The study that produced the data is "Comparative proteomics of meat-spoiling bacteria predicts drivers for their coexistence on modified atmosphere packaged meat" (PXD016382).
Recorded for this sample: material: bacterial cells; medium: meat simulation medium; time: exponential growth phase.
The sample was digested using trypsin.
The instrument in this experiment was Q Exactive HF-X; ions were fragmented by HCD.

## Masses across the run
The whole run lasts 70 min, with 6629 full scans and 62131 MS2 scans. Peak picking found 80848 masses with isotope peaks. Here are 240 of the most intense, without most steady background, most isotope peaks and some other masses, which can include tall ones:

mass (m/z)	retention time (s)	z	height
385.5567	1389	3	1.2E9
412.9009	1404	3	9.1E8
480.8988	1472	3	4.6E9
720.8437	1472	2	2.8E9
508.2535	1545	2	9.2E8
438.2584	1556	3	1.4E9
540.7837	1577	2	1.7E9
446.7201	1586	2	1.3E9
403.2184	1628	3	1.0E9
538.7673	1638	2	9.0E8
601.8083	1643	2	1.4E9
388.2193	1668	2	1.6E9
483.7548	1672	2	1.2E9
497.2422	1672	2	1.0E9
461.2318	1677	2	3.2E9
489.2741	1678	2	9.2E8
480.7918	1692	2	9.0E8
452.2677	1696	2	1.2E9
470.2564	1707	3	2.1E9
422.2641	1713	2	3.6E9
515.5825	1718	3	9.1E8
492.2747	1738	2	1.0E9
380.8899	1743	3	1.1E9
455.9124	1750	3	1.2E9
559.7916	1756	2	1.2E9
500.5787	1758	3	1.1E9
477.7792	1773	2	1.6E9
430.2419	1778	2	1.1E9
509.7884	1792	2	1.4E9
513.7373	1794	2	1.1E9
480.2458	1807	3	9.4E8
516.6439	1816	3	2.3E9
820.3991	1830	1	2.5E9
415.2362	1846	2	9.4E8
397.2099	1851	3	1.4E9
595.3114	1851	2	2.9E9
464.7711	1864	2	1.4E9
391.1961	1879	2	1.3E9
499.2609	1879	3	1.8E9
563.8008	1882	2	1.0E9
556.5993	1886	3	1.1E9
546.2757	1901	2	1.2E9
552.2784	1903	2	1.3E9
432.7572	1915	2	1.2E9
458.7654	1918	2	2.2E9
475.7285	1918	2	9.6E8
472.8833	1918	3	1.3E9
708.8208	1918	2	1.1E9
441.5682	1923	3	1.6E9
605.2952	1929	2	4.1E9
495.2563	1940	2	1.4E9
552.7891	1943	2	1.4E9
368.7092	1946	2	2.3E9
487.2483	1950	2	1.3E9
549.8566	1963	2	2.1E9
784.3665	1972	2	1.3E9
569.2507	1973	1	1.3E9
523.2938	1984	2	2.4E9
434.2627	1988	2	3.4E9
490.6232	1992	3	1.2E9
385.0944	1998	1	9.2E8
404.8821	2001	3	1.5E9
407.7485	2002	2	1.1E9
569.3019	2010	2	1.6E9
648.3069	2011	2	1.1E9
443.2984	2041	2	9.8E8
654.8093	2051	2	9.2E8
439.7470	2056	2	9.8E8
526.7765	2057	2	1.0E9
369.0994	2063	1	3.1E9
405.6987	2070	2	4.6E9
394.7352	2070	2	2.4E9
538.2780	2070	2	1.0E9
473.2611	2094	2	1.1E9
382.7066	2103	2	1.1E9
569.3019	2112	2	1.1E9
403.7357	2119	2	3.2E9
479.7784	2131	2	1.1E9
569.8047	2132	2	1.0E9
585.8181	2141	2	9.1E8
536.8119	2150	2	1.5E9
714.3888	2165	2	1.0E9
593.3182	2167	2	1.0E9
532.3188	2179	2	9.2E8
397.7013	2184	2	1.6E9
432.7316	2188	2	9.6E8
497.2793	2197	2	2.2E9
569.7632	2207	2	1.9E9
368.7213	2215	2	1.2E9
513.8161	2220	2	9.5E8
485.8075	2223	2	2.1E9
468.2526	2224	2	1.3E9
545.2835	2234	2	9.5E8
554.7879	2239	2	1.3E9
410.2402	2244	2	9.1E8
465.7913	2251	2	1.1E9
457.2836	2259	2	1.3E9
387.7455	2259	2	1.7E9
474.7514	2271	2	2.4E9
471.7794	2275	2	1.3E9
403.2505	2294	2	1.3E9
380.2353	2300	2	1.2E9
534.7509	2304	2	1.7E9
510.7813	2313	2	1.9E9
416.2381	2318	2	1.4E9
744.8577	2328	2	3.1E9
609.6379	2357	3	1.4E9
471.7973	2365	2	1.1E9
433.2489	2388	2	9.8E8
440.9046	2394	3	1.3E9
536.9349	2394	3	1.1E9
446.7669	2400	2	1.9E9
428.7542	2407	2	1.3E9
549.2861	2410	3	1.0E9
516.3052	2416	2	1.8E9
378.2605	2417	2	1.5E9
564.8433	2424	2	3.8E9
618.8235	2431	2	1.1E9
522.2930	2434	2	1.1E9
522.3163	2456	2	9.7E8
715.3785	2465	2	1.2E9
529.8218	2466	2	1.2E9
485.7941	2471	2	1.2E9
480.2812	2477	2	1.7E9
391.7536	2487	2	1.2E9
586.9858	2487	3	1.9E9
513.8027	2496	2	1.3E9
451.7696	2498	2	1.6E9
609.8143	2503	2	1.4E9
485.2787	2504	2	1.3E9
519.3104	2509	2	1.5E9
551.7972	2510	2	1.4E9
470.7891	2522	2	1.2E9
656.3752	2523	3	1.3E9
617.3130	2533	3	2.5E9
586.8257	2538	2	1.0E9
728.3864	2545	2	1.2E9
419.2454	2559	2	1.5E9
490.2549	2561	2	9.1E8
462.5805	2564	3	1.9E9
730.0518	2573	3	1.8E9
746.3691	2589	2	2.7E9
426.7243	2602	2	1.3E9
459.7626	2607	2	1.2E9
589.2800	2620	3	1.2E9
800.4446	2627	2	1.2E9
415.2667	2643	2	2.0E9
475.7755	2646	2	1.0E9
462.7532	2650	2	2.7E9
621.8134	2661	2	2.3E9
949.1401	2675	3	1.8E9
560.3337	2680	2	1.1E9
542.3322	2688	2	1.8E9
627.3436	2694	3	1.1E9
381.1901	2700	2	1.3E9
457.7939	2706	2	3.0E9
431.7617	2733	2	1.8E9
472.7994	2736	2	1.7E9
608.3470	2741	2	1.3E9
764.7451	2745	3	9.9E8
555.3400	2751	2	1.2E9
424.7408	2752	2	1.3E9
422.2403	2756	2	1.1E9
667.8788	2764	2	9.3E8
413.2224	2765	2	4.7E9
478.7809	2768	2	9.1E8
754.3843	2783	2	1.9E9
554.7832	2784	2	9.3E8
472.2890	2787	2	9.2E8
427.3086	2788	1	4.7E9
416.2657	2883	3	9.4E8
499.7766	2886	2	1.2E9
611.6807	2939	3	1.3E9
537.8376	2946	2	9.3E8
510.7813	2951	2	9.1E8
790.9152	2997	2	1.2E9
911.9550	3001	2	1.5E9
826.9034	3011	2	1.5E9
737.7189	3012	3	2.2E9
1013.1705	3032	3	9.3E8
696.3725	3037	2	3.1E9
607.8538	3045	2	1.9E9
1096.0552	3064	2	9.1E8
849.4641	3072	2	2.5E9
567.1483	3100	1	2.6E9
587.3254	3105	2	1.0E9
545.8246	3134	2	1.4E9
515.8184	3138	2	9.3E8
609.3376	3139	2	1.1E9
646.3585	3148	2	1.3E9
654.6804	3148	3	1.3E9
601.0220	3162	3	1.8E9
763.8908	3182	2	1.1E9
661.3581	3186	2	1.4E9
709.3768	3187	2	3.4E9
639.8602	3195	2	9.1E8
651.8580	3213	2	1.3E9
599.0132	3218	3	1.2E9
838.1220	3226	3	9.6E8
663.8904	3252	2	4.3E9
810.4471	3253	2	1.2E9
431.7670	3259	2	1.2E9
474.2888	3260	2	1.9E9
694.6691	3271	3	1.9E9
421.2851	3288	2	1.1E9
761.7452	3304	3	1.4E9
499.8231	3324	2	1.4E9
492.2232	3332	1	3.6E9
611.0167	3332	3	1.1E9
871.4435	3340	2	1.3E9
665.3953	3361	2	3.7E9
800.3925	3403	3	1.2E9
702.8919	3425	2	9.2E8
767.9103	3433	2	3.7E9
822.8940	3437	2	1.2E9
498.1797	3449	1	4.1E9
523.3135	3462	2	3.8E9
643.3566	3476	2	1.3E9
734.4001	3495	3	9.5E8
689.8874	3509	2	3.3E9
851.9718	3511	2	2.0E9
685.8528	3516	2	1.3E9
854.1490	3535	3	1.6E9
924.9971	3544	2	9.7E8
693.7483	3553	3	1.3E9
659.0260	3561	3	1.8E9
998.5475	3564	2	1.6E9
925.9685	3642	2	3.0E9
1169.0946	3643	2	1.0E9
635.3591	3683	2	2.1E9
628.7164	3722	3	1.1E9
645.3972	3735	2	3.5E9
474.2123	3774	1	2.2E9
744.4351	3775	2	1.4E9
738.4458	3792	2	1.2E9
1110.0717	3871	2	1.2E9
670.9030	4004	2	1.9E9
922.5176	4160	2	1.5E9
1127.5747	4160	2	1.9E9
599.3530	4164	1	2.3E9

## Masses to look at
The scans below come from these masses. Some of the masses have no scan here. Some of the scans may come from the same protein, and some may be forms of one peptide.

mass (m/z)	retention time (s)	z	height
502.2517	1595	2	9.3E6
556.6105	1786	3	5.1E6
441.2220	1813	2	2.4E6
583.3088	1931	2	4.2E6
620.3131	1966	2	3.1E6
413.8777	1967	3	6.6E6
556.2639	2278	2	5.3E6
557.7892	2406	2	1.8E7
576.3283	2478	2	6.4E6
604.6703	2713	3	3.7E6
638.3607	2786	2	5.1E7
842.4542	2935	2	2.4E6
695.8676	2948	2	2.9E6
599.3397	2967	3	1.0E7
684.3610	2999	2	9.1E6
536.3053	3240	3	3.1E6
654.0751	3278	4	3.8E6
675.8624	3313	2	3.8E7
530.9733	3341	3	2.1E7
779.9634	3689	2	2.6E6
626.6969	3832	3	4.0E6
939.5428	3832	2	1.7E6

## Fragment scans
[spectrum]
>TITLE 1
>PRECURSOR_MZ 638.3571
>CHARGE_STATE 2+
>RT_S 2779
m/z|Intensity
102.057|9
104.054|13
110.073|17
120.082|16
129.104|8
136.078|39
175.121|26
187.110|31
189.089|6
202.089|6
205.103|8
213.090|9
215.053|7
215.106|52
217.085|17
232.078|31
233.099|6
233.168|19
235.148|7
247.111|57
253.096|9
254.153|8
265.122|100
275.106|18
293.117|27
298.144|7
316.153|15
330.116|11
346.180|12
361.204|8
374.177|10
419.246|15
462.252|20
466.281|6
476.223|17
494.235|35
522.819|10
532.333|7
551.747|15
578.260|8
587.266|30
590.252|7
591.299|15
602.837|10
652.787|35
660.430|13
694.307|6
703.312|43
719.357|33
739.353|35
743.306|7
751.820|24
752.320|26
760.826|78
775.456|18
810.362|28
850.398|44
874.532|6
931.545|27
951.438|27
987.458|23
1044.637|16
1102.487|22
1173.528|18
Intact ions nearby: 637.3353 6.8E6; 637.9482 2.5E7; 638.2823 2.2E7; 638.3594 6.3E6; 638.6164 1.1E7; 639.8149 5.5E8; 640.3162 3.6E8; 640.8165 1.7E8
First choice: AC[Carbamidomethyl]LGVDKLPFR
Probability: 90%
Assignments: 120.082 F immonium, 175.121 y1, 232.078 b2, 419.246 y3, 466.281 y8^2+, 522.819 y9^2+, 532.333 y4, 602.837 y10^2+, 660.430 y5, 775.456 y6, 874.532 y7, 931.545 y8, 1044.637 y9
Apparently also in the isolation window: EYVDTMADHMQETWR, charge 3, m/z 637.95; its peaks: 293.117 b2, 361.204 y2, 462.252 y3, 591.299 y4, 719.357 y5, 850.398 y6, 987.458 y7, 1102.487 y8, 1173.528 y9

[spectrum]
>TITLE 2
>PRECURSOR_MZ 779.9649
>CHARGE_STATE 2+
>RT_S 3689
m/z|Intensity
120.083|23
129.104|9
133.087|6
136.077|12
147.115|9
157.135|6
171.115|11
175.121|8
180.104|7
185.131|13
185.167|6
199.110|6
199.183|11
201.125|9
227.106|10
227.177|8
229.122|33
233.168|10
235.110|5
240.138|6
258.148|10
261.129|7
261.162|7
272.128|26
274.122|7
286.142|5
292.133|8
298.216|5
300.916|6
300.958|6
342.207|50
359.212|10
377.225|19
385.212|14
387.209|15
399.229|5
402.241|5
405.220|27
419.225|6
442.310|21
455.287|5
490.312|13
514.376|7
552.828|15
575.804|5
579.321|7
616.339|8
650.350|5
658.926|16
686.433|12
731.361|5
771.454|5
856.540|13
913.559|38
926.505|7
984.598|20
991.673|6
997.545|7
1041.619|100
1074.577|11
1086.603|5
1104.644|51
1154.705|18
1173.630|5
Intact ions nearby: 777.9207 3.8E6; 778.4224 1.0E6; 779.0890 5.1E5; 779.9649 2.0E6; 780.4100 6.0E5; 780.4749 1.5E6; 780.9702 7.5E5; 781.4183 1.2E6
First choice: no reliable match

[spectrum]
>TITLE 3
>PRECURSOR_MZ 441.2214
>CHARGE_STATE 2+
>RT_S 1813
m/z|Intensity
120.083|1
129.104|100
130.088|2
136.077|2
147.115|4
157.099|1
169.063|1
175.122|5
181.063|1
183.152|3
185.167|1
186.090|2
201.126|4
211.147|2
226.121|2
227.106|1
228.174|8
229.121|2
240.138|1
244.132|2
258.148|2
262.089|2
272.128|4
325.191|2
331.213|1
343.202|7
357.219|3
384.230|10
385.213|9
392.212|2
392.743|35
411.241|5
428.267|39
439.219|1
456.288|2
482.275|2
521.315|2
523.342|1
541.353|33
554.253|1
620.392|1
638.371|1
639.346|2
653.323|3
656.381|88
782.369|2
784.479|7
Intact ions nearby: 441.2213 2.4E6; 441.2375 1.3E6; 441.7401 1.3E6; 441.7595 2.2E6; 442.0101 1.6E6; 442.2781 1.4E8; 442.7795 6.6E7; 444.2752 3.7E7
First choice: VEVDYEK
Probability: 90%
Assignments: 129.104 y1-18, 130.088 y1-17, 136.077 Y immonium, 147.115 y1, 201.126 a2, 229.121 b2, 258.148 y2-18, 554.253 y4, 653.323 y5, 782.369 y6

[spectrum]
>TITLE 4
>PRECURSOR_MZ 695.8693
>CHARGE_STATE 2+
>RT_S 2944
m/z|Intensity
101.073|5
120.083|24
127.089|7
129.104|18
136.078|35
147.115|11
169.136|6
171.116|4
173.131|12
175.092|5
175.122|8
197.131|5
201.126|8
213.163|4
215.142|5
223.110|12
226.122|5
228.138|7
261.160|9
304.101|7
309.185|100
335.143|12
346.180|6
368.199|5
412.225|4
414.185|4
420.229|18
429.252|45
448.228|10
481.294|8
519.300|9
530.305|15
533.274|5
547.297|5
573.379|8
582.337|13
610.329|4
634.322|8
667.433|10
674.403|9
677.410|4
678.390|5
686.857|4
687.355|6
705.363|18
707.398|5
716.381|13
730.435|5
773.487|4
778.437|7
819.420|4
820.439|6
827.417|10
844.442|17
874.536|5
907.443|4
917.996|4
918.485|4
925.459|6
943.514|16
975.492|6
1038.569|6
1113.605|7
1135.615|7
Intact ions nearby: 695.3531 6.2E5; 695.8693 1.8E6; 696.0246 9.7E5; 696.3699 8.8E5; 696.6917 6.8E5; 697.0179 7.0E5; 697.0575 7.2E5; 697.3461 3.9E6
First choice: GGYGLVQWTPANK
Probability: 99%
Assignments: 101.073 Q immonium, 129.104 y1-18, 136.078 Y immonium, 147.115 y1, 261.160 y2, 335.143 b4, 412.225 y4-17, 420.229 a5, 429.252 y4, 448.228 b5, 519.300 a6, 530.305 y5, 547.297 b6, 686.857 precursor-18^2+, 687.355 precursor-17^2+, 716.381 y6, 827.417 y7-17, 844.442 y7, 943.514 y8, 1113.605 y10
Apparently also in the isolation window: EHFPEATLIAGNVATGEATR, charge 3, m/z 695.36; its peaks: 175.122 y1, 414.185 b3, 533.274 y5, 634.322 y6, 705.363 y7, 925.459 b8

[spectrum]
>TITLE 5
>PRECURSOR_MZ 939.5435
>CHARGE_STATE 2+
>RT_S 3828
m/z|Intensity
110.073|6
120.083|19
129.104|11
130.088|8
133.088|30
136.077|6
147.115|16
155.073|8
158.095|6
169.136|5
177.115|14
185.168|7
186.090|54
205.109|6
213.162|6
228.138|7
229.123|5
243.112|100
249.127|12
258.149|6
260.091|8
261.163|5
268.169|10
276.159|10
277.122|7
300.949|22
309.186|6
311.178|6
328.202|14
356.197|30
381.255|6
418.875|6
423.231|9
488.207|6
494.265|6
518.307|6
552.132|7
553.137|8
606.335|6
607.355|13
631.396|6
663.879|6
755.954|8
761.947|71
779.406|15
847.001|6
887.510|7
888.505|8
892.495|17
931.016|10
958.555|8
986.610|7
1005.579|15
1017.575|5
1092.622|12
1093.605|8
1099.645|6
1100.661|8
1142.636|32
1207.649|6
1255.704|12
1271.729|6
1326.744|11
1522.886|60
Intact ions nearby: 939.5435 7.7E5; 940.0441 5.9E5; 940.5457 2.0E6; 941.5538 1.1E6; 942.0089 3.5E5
First choice: NAGLPVAIHILGDLAFEK
Probability: 99%
Assignments: 110.073 H immonium, 120.083 F immonium, 129.104 y1-18, 130.088 y1-17, 147.115 y1, 158.095 a2, 186.090 b2, 229.123 int. DL, 243.112 b3, 249.127 int. FE-28, 258.149 y2-18, 268.169 int. GLP, 276.159 y2, 277.122 int. FE, 328.202 a4, 356.197 b4, 381.255 int. LPVA, 423.231 y3, 494.265 y4, 606.335 b7-17, 607.355 y5, 663.879 y12^2+, 761.947 y14^2+, 779.406 y7, 847.001 y16^2+, 892.495 y8, 1005.579 y9, 1142.636 y10, 1271.729 b13, 1522.886 y14

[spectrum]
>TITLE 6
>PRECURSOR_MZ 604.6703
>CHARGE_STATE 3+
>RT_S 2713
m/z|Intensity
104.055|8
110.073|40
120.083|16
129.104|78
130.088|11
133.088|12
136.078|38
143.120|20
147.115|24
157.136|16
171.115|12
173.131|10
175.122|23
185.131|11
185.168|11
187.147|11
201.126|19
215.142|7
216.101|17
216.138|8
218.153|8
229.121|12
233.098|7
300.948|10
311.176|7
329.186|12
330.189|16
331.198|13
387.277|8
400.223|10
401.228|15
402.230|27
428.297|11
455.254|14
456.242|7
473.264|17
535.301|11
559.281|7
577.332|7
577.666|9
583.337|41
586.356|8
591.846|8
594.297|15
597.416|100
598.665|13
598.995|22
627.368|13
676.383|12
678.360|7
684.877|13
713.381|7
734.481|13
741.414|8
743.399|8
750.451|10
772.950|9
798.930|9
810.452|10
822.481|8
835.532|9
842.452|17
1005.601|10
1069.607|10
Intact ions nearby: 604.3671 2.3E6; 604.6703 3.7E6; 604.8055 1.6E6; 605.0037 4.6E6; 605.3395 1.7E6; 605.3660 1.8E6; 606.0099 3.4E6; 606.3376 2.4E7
First choice: KSDLDALSM[Oxidation]THPILVR
Probability: 99%
Assignments: 104.055 M immonium, 110.073 H immonium, 175.122 y1, 216.138 b2, 387.277 y3, 535.301 y9^2+, 559.281 b5, 583.337 y10-17^2+, 591.846 y10^2+, 597.416 y5, 598.665 precursor-18^3+, 598.995 precursor-17^3+, 627.368 y11^2+, 684.877 y12^2+, 734.481 y6, 741.414 y13^2+, 743.399 b7, 798.930 y14^2+, 810.452 y15-64^2+, 835.532 y7, 842.452 y15^2+, 1005.601 y9-64, 1069.607 y9

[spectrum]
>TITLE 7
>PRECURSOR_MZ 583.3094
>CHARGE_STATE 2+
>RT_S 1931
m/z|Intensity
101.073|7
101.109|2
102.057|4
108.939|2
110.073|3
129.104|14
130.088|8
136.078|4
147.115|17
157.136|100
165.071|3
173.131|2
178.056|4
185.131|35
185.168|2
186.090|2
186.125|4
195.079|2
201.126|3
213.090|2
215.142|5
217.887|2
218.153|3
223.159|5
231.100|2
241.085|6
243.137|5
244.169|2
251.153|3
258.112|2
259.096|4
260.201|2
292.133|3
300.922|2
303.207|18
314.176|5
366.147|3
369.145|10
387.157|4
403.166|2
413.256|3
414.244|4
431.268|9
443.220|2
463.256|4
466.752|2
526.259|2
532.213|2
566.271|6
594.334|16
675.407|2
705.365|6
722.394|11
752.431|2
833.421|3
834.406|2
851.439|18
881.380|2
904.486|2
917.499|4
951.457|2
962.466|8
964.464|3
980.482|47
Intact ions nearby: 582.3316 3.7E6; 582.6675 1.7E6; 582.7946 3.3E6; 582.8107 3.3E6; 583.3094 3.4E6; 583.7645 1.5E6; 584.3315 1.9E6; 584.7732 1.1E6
First choice: AIEEQYQGVK as its M+1 isotope
Probability: 99%
Assignments: 101.073 Q immonium, 101.109 K immonium, 102.057 E immonium, 129.104 y1-18, 130.088 y1-17, 136.078 Y immonium, 147.115 y1, 157.136 a2, 185.131 b2, 186.090 int. QG, 215.142 int. IE-28, 231.100 int. EE-28, 241.085 int. EE-18, 243.137 int. IE, 258.112 int. EQ, 259.096 int. EE, 292.133 int. QY, 303.207 y3, 314.176 b3, 369.145 int. EEQ-18, 387.157 int. EEQ, 413.256 y4-18, 414.244 y4-17, 431.268 y4, 443.220 b4, 594.334 y5, 705.365 y6-17, 722.394 y6, 833.421 y7-18, 834.406 y7-17, 851.439 y7, 962.466 y8-18, 980.482 y8

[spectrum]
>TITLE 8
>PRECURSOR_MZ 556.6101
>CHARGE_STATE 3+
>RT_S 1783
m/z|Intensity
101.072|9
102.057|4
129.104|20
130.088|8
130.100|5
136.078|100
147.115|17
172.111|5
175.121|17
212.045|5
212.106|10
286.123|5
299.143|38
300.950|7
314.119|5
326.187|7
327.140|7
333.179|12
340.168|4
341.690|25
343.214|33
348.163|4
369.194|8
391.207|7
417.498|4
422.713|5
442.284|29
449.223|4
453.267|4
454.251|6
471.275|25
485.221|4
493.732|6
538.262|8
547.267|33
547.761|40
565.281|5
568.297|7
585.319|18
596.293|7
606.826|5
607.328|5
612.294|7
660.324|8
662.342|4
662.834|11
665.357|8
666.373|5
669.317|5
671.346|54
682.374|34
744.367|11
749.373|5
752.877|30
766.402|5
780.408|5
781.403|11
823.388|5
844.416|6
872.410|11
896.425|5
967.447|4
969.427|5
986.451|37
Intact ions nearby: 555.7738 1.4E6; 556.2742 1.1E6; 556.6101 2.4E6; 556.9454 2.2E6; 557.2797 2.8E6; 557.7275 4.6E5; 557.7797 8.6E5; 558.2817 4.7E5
First choice: YYERPYNPNQPAR
Probability: 99%
Assignments: 101.072 Q immonium, 102.057 E immonium, 136.078 Y immonium, 172.111 y3^2+, 175.121 y1, 212.106 int. NP, 299.143 a2, 326.187 y3-17, 327.140 b2, 333.179 y6-17^2+, 340.168 int. PNQ, 341.690 y6^2+, 343.214 y3, 449.223 int. YER, 453.267 y4-18, 454.251 y4-17, 471.275 y4, 485.221 b7-17^2+, 493.732 b7^2+, 568.297 y5-17, 585.319 y5, 606.826 y10^2+, 607.328 y10^2+ M+1, 662.342 y11-18^2+, 662.834 y11-17^2+, 671.346 y11^2+, 682.374 y6, 744.367 y12-17^2+, 752.877 y12^2+, 844.416 a6, 872.410 b6, 969.427 b7-17, 986.451 b7

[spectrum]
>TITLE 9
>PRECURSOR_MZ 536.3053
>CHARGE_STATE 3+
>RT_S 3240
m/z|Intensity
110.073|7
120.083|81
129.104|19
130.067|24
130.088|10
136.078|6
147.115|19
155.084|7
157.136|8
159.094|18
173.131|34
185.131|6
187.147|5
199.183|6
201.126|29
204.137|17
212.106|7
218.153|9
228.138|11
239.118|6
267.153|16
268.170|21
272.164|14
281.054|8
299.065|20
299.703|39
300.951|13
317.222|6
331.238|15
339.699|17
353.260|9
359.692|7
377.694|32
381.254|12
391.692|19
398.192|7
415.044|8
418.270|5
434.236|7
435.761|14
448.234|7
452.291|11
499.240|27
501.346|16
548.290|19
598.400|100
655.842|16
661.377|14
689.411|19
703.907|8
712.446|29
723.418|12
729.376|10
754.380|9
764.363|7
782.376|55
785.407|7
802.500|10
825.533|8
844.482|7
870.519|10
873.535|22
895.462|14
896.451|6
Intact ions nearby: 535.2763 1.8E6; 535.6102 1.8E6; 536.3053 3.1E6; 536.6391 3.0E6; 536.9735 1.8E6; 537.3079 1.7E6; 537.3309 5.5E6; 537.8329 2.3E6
First choice: M[Oxidation]IHTPWLNPGLLAK
Probability: 99%
Assignments: 110.073 H immonium, 129.104 y1-18, 130.088 y1-17, 147.115 y1, 155.084 int. PG, 157.136 int. LA-28, 159.094 W immonium, 185.131 int. LA, 201.126 y2-17, 212.106 int. NP, 218.153 y2, 228.138 int. LN, 239.118 int. HT, 268.170 int. PGL, 299.703 y6^2+, 331.238 y3, 381.254 int. PGLL, 391.692 b6^2+, 398.192 b3, 448.234 b7^2+, 452.291 int. PGLLA, 499.240 b4, 501.346 y5, 598.400 y6, 712.446 y7, 754.380 a6, 764.363 b6-18, 782.376 b6, 825.533 y8, 895.462 b7

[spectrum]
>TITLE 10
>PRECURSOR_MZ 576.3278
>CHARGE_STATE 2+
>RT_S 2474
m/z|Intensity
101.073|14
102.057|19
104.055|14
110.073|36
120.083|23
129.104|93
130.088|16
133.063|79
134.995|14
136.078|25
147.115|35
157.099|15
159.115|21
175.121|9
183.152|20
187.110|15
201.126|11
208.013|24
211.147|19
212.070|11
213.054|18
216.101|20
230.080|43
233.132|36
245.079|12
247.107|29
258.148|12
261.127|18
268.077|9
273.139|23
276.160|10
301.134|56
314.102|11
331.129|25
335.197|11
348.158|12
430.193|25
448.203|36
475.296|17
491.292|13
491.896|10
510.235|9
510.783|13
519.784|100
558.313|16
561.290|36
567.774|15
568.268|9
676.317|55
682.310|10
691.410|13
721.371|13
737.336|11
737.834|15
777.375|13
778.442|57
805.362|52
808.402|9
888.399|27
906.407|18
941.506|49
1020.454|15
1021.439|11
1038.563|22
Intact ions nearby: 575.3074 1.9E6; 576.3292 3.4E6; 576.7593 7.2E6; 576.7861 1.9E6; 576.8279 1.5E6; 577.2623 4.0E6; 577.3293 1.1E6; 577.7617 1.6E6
First choice: IPYSSLGVSTK
Probability: 99%
Assignments: 129.104 y1-18, 130.088 y1-17, 136.078 Y immonium, 147.115 y1, 183.152 a2, 211.147 b2, 258.148 int. SLG, 335.197 y3, 491.292 y5, 510.783 y10-18^2+, 519.784 y10^2+, 691.410 y7, 778.442 y8, 941.506 y9, 1038.563 y10
Apparently also in the isolation window: HYFLDETNN, charge 2, m/z 576.76; its peaks: 133.063 y1, 247.107 y2, 301.134 b2, 348.158 y3, 448.203 b3, 561.290 b4, 676.317 b5, 805.362 b6, 906.407 b7, 1020.454 b8

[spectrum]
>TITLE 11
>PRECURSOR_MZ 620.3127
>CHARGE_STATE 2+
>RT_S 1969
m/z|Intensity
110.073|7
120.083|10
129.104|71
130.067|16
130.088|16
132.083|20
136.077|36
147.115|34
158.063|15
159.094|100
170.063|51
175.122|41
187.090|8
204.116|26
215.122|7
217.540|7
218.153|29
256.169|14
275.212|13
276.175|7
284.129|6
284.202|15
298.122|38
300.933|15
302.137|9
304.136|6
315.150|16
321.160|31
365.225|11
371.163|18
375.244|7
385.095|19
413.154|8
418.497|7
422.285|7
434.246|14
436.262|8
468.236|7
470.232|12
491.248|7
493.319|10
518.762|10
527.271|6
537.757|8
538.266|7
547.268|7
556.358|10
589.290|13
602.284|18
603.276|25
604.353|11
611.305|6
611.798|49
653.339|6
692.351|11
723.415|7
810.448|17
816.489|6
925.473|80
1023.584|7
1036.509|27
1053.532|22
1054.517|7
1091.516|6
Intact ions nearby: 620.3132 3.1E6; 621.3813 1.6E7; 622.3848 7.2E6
First choice: WQDSTEAFKK
Probability: 99%
Assignments: 120.083 F immonium, 129.104 y1-18, 130.088 y1-17, 147.115 y1, 159.094 W immonium, 275.212 y2, 284.129 int. TEA-18, 298.122 b2-17, 302.137 int. TEA, 315.150 b2, 413.154 b3-17, 422.285 y3, 493.319 y4, 518.762 y9-17^2+, 527.271 y9^2+, 604.353 y5-18, 611.305 precursor-18^2+, 611.798 precursor-17^2+, 723.415 y6, 810.448 y7, 925.473 y8, 1036.509 y9-17, 1053.532 y9

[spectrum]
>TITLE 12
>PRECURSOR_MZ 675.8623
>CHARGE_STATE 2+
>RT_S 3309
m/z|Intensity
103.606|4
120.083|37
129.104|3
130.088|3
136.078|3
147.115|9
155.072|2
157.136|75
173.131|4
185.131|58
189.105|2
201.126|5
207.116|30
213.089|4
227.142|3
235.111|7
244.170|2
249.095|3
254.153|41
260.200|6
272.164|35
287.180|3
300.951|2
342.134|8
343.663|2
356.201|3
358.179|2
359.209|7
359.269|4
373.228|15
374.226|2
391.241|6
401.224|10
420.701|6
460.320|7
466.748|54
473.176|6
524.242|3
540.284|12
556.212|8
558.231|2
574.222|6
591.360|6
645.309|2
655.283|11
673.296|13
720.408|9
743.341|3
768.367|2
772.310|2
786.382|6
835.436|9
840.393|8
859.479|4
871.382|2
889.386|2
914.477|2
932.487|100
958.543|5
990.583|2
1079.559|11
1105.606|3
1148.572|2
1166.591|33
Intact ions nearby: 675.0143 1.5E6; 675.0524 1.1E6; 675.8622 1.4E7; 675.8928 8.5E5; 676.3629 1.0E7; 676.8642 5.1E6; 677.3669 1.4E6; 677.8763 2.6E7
First choice: ALSFPDEMTVIK
Probability: 99%
Assignments: 120.083 F immonium, 129.104 y1-18, 130.088 y1-17, 147.115 y1, 157.136 a2, 173.131 int. LS-28, 185.131 b2, 201.126 int. LS, 207.116 int. SF-28, 213.089 int. PD, 235.111 int. SF, 244.170 a3, 254.153 b3-18, 260.200 y2, 272.164 b3, 342.134 int. PDE, 359.269 y3, 401.224 b4-18, 460.320 y4, 466.748 y8^2+, 473.176 int. PDEM, 540.284 y9^2+, 574.222 int. PDEMT, 591.360 y5, 673.296 int. PDEMTV, 720.408 y6, 835.436 y7, 914.477 y8-18, 932.487 y8, 1079.559 y9, 1148.572 y10-18, 1166.591 y10

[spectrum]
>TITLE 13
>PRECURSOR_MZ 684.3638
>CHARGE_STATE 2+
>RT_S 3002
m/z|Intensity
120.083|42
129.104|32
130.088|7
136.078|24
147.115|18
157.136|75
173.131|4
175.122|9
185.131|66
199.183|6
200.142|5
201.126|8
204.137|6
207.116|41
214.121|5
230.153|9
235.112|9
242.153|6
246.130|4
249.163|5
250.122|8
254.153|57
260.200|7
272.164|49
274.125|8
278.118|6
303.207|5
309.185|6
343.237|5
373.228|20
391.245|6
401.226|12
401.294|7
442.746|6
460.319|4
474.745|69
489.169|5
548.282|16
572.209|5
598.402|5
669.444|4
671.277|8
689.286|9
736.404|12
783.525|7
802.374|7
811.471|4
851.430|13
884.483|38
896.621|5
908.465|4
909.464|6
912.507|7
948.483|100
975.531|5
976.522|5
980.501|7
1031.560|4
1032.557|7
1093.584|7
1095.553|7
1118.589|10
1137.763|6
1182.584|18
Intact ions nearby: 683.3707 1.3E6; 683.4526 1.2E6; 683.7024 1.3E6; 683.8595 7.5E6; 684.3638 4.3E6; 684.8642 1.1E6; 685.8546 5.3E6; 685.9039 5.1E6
First choice: ALSFPDEM[Oxidation]TVIK as its M+1 isotope
Probability: 99%
Assignments: 120.083 F immonium, 129.104 y1-18, 130.088 y1-17, 147.115 y1, 157.136 a2, 173.131 int. LS-28, 185.131 b2, 201.126 int. LS, 207.116 int. SF-28, 235.112 int. SF, 254.153 b3-18, 260.200 y2, 272.164 b3, 401.226 b4-18, 442.746 y8-64^2+, 460.319 y4, 474.745 y8^2+, 489.169 int. PDEM[Oxidation], 548.282 y9^2+, 689.286 int. PDEM[Oxidation]TV, 736.404 y6, 851.430 y7, 884.483 y8-64, 948.483 y8, 1031.560 y9-64, 1032.557 y9-64 M+1, 1095.553 y9, 1118.589 y10-64, 1182.584 y10

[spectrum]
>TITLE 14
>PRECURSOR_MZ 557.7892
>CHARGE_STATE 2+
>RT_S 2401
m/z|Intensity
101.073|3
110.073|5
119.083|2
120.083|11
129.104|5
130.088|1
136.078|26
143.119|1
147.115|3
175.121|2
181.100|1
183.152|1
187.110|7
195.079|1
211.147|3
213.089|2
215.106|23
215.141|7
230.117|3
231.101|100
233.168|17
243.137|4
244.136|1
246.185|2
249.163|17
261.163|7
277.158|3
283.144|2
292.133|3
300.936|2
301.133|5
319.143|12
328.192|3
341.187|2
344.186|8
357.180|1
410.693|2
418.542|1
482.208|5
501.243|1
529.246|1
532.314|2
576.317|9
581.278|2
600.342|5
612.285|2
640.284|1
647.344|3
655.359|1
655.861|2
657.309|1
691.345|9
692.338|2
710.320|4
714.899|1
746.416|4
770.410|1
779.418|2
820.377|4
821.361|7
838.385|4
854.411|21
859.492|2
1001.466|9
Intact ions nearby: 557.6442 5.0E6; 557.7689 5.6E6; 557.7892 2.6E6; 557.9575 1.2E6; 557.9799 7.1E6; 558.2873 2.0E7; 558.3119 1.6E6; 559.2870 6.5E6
First choice: IFYDGTVGSR
Probability: 99%
Assignments: 120.083 F immonium, 136.078 Y immonium, 175.121 y1, 233.168 a2, 261.163 b2, 501.243 y9^2+, 576.317 y6, 691.345 y7, 854.411 y8
Apparently also in the isolation window: IYQEVYHY, charge 2, m/z 557.77; its peaks: 277.158 b2, 319.143 y2, 482.208 y3, 581.278 y4, 710.320 y5, 838.385 y6

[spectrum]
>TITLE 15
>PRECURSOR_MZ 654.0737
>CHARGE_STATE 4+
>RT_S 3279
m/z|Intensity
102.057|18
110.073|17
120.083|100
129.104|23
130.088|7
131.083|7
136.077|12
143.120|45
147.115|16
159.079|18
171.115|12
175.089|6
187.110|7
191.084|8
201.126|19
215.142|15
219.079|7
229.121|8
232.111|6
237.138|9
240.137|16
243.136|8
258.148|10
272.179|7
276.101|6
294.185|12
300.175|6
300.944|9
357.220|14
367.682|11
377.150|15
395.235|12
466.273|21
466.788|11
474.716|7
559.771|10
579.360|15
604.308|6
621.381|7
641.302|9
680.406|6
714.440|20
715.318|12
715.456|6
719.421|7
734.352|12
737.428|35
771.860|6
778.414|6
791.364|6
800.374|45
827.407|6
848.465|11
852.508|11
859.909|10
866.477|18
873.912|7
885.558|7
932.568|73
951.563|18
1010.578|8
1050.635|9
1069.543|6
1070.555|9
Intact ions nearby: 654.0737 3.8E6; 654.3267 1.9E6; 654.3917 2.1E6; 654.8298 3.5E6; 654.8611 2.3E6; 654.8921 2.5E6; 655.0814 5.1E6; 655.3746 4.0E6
First choice: GITGGHTEDLHYFNGFEGTLATFK as its M+1 isotope
Probability: 98%
Assignments: 102.057 E immonium, 110.073 H immonium, 120.083 F immonium, 129.104 y1-18, 130.088 y1-17, 131.083 int. TG-28, 136.077 Y immonium, 143.120 a2, 147.115 y1, 159.079 int. TG, 171.115 b2, 201.126 int. DL-28, 215.142 int. IT, 229.121 int. DL, 294.185 y2, 395.235 y3, 466.273 y4, 559.771 b11^2+, 579.360 y5, 641.302 b12^2+, 680.406 y6, 719.421 y7-18, 737.428 y7, 771.860 b14^2+, 791.364 b15-18^2+, 800.374 b15^2+, 848.465 y8-18, 866.477 y8, 873.912 b16^2+, 1070.555 y10

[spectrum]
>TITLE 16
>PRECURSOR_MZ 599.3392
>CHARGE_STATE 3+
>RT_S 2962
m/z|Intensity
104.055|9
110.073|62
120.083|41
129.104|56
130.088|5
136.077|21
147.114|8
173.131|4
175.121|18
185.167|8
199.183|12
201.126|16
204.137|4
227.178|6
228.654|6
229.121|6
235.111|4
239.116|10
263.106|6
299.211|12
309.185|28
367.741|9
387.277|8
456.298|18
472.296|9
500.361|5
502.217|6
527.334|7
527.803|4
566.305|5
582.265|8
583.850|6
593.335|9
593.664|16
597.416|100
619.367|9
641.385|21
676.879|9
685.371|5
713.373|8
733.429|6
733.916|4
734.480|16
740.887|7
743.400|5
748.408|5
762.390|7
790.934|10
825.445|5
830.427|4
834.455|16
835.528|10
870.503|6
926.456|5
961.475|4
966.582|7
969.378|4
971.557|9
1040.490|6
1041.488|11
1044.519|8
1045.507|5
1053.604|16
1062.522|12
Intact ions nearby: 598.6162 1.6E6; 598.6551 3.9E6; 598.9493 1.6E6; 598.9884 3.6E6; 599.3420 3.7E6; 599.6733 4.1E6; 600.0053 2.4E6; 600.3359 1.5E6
Compared with scan 6, the neutral mass is about 15.99 Da lighter. Shared peaks include scan 6's b7, y1, y3, y5, y6 and y7. Shifted by that mass, divided by the ion's charge: scan 6's y9 to 1053.604, y10^2+ to 583.850, y11^2+ to 619.367, y12^2+ to 676.879, y13^2+ to 733.429.
First choice: KSDLDALSMTHPILVR
Probability: 99%
Assignments: 104.055 M immonium, 110.073 H immonium, 173.131 int. LS-28, 175.121 y1, 199.183 int. IL-28, 201.126 int. LS, 227.178 int. IL, 229.121 int. DL, 239.116 int. TH, 299.211 y5^2+, 367.741 y6^2+, 387.277 y3, 500.361 y4, 583.850 y10^2+, 593.335 precursor-18^3+, 593.664 precursor-17^3+, 597.416 y5, 619.367 y11^2+, 676.879 y12^2+, 733.429 y13^2+, 734.480 y6, 743.400 b7, 790.934 y14^2+, 825.445 y15-18^2+, 830.427 b8, 834.455 y15^2+, 835.528 y7, 961.475 b9, 966.582 y8, 1044.519 b10-18, 1045.507 b10-17, 1053.604 y9, 1062.522 b10

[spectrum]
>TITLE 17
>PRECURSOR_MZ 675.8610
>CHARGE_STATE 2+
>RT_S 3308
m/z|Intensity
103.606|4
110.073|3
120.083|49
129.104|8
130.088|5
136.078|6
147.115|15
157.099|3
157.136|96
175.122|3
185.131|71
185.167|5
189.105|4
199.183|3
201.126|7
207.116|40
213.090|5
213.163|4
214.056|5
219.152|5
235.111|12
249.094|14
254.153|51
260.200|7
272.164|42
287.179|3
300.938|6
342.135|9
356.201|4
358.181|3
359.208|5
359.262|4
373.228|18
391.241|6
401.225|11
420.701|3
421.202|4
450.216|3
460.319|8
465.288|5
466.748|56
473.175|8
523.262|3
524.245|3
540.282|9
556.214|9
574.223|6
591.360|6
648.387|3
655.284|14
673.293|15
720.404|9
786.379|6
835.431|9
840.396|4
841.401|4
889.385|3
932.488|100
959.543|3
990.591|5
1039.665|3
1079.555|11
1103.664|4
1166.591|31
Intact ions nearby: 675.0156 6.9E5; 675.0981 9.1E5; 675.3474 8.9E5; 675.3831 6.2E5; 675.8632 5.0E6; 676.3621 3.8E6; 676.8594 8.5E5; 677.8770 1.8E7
Same precursor as scan 12 and at about the same time. Recurring here: that scan's y5, y6, y7, y8, y8^2+, y9, y9^2+ and y10.
First choice: ALSFPDEMTVIK
Probability: 99%
Assignments: 120.083 F immonium, 129.104 y1-18, 130.088 y1-17, 147.115 y1, 157.136 a2, 185.131 b2, 185.167 int. VI-28, 201.126 int. LS, 207.116 int. SF-28, 213.090 int. PD, 213.163 int. VI, 235.111 int. SF, 254.153 b3-18, 260.200 y2, 272.164 b3, 342.135 int. PDE, 401.225 b4-18, 460.319 y4, 466.748 y8^2+, 473.175 int. PDEM, 540.282 y9^2+, 574.223 int. PDEMT, 591.360 y5, 673.293 int. PDEMTV, 720.404 y6, 835.431 y7, 932.488 y8, 1079.555 y9, 1166.591 y10

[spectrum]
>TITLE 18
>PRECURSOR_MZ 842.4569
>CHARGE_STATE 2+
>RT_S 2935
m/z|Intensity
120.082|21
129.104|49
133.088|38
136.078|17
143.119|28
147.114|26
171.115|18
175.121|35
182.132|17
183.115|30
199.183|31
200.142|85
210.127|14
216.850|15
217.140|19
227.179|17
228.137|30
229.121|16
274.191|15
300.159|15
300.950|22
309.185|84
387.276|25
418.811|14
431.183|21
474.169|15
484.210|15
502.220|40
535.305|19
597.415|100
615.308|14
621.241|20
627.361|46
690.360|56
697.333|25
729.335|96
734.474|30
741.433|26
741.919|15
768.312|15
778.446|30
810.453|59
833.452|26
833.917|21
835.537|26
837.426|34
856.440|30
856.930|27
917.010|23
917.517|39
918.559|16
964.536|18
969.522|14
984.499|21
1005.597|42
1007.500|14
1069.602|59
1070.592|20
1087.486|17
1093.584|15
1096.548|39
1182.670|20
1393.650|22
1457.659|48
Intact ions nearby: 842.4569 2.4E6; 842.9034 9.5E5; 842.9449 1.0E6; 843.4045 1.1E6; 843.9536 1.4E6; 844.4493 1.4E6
Relative to scan 6, this peptide measures about 128.09 Da lighter. Shared peaks include that scan's y1, y3, y5, y6, y7, y9, y9^2+ and y11^2+. Moved by the same mass: scan 6's b5 to 431.183 (b4 here), b7 to 615.308 (b6 here).
First choice: SDLDALSM[Oxidation]THPILVR
Probability: 90%
Assignments: 175.121 y1, 274.191 y2, 300.159 int. LDA, 387.276 y3, 431.183 b4, 484.210 b5-18, 502.220 b5, 535.305 y9^2+, 597.415 y5, 615.308 b6, 627.361 y11^2+, 734.474 y6, 810.453 precursor-64^2+, 833.452 precursor-18^2+, 835.537 y7, 918.559 y8-64, 964.536 y8-18, 1005.597 y9-64, 1069.602 y9, 1087.486 b10, 1182.670 y10
Apparently also in the isolation window: QVPSC[Carbamidomethyl]EFFPM[Oxidation]EAVK, charge 2, m/z 842.90; its peaks: 147.114 y1, 228.137 b2, 690.360 y6, 837.426 y7, 984.499 y8, 1457.659 y12

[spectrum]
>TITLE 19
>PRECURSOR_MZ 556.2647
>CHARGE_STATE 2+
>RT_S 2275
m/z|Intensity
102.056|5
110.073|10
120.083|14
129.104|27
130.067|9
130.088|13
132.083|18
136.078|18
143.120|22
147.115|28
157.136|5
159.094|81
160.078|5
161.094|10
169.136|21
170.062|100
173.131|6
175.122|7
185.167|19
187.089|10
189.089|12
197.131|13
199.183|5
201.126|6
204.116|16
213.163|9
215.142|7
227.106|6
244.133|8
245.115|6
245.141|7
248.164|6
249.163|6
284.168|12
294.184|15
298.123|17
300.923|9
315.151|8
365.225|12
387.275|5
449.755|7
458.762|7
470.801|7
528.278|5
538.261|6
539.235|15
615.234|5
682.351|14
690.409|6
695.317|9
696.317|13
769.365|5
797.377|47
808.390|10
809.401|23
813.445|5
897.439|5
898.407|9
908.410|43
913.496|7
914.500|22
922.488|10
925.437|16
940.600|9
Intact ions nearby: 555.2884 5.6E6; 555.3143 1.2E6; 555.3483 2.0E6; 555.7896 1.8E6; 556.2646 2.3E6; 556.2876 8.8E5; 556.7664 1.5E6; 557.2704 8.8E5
Relative to scan 11, the neutral mass is about 128.10 Da lighter. Recurring here: that scan's b2 and y1. Shifted by that mass: that scan's y3 to 294.184 (y2 here), y4 to 365.225 (y3 here), y7 to 682.351 (y6 here), y8 to 797.377 (y7 here), y9 to 925.437 (y8 here).
First choice: WQDSTEAFK
Probability: 99%
Assignments: 102.056 E immonium, 120.083 F immonium, 129.104 y1-18, 130.088 y1-17, 147.115 y1, 159.094 W immonium, 294.184 y2, 298.123 b2-17, 315.151 b2, 365.225 y3, 682.351 y6, 797.377 y7, 908.410 y8-17, 925.437 y8

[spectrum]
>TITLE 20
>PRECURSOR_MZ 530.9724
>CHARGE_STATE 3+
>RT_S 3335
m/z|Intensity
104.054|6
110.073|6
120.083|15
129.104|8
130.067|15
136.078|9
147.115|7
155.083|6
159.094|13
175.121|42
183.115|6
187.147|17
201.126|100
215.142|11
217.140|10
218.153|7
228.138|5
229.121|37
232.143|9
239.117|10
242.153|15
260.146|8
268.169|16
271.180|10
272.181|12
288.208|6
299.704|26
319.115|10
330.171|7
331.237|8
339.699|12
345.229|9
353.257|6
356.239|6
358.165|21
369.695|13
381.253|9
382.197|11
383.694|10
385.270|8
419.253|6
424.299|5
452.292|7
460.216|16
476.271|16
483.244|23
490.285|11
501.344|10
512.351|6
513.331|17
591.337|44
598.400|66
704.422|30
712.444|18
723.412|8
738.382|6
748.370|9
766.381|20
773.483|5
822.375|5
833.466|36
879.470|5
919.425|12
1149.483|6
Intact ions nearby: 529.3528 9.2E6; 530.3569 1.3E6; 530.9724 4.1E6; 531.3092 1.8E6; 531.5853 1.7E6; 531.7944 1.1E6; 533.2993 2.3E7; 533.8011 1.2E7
Compared with scan 9, this peptide measures about 16.00 Da lighter. Shared peaks include scan 9's y1, y2, y3, y5, y6, y6^2+ and y7. Moved by the same mass, divided by the ion's charge: that scan's b3 to 382.197, b4 to 483.244, b6 to 766.381, b6^2+ to 383.694, b7 to 879.470.
First choice: MIHTPWLNPGLLAK
Probability: 99%
Assignments: 104.054 M immonium, 110.073 H immonium, 129.104 y1-18, 147.115 y1, 159.094 W immonium, 201.126 y2-17, 217.140 a2, 218.153 y2, 268.169 int. PGL, 299.704 y6^2+, 331.237 y3, 381.253 int. PGLL, 382.197 b3, 383.694 b6^2+, 452.292 int. PGLLA, 483.244 b4, 501.344 y5, 598.400 y6, 712.444 y7, 738.382 a6, 748.370 b6-18, 766.381 b6, 879.470 b7
Apparently also in the isolation window: DLEITAMIR, charge 2, m/z 531.29; its peaks: 175.121 y1, 229.121 b2, 288.208 y2, 358.165 b3, 490.285 y4, 591.337 y5, 704.422 y6, 833.466 y7

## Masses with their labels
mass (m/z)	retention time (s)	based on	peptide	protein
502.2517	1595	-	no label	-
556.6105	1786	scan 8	YYERPYNPNQPAR	Phage tail tip lysozyme (A0AAW9JQF9)
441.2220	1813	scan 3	VEVDYEK	YehR family protein (A0AAW9K4Q0)
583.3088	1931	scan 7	AIEEQYQGVK as its M+1 isotope	YehR family protein (A0AAW9K4Q0)
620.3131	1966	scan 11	WQDSTEAFKK	Amidohydrolase (A0AAW9K6H0)
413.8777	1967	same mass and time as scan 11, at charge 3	WQDSTEAFKK	Amidohydrolase (A0AAW9K6H0)
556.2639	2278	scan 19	WQDSTEAFK	Amidohydrolase (A0AAW9K6H0)
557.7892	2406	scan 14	IFYDGTVGSR	Amidohydrolase (A0AAW9K6H0)
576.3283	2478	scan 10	IPYSSLGVSTK	YehR family protein (A0AAW9K4Q0)
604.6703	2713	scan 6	KSDLDALSM[Oxidation]THPILVR	Amidohydrolase (A0AAW9K6H0)
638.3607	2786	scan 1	AC[Carbamidomethyl]LGVDKLPFR	Amidohydrolase (A0AAW9K6H0)
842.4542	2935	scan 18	SDLDALSM[Oxidation]THPILVR	Amidohydrolase (A0AAW9K6H0)
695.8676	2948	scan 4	GGYGLVQWTPANK	Phage tail tip lysozyme (A0AAW9JQF9)
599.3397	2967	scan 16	KSDLDALSMTHPILVR	Amidohydrolase (A0AAW9K6H0)
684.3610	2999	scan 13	ALSFPDEM[Oxidation]TVIK as its M+1 isotope	Phage tail tip lysozyme (A0AAW9JQF9)
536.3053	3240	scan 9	M[Oxidation]IHTPWLNPGLLAK	Amidohydrolase (A0AAW9K6H0)
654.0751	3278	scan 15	GITGGHTEDLHYFNGFEGTLATFK as its M+1 isotope	Amidohydrolase (A0AAW9K6H0)
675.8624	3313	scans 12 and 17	ALSFPDEMTVIK	Phage tail tip lysozyme (A0AAW9JQF9)
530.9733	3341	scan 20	MIHTPWLNPGLLAK	Amidohydrolase (A0AAW9K6H0)
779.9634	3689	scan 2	no label	-
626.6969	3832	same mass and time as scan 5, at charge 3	NAGLPVAIHILGDLAFEK	Amidohydrolase (A0AAW9K6H0)
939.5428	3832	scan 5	NAGLPVAIHILGDLAFEK	Amidohydrolase (A0AAW9K6H0)

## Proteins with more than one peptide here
- Scans 1, 5, 6, 9, 11, 14, 15, 16, 18, 19 and 20: 9 peptides of Amidohydrolase (RAK27_16275, A0AAW9K6H0). These scans cover residues 115-139, 217-251, 285-294, 328-345 and 363-376 of its 529 residues.
- Scans 3, 7 and 10: 3 peptides of YehR family protein (RAK27_01370, A0AAW9K4Q0). These scans cover residues 59-69, 78-87 and 104-110 of its 150 residues.
- Scans 4, 8, 12, 13 and 17: 3 peptides of Phage tail tip lysozyme (RAK27_08505, A0AAW9JQF9). These scans cover residues 53-65, 124-136 and 186-197 of its 233 residues.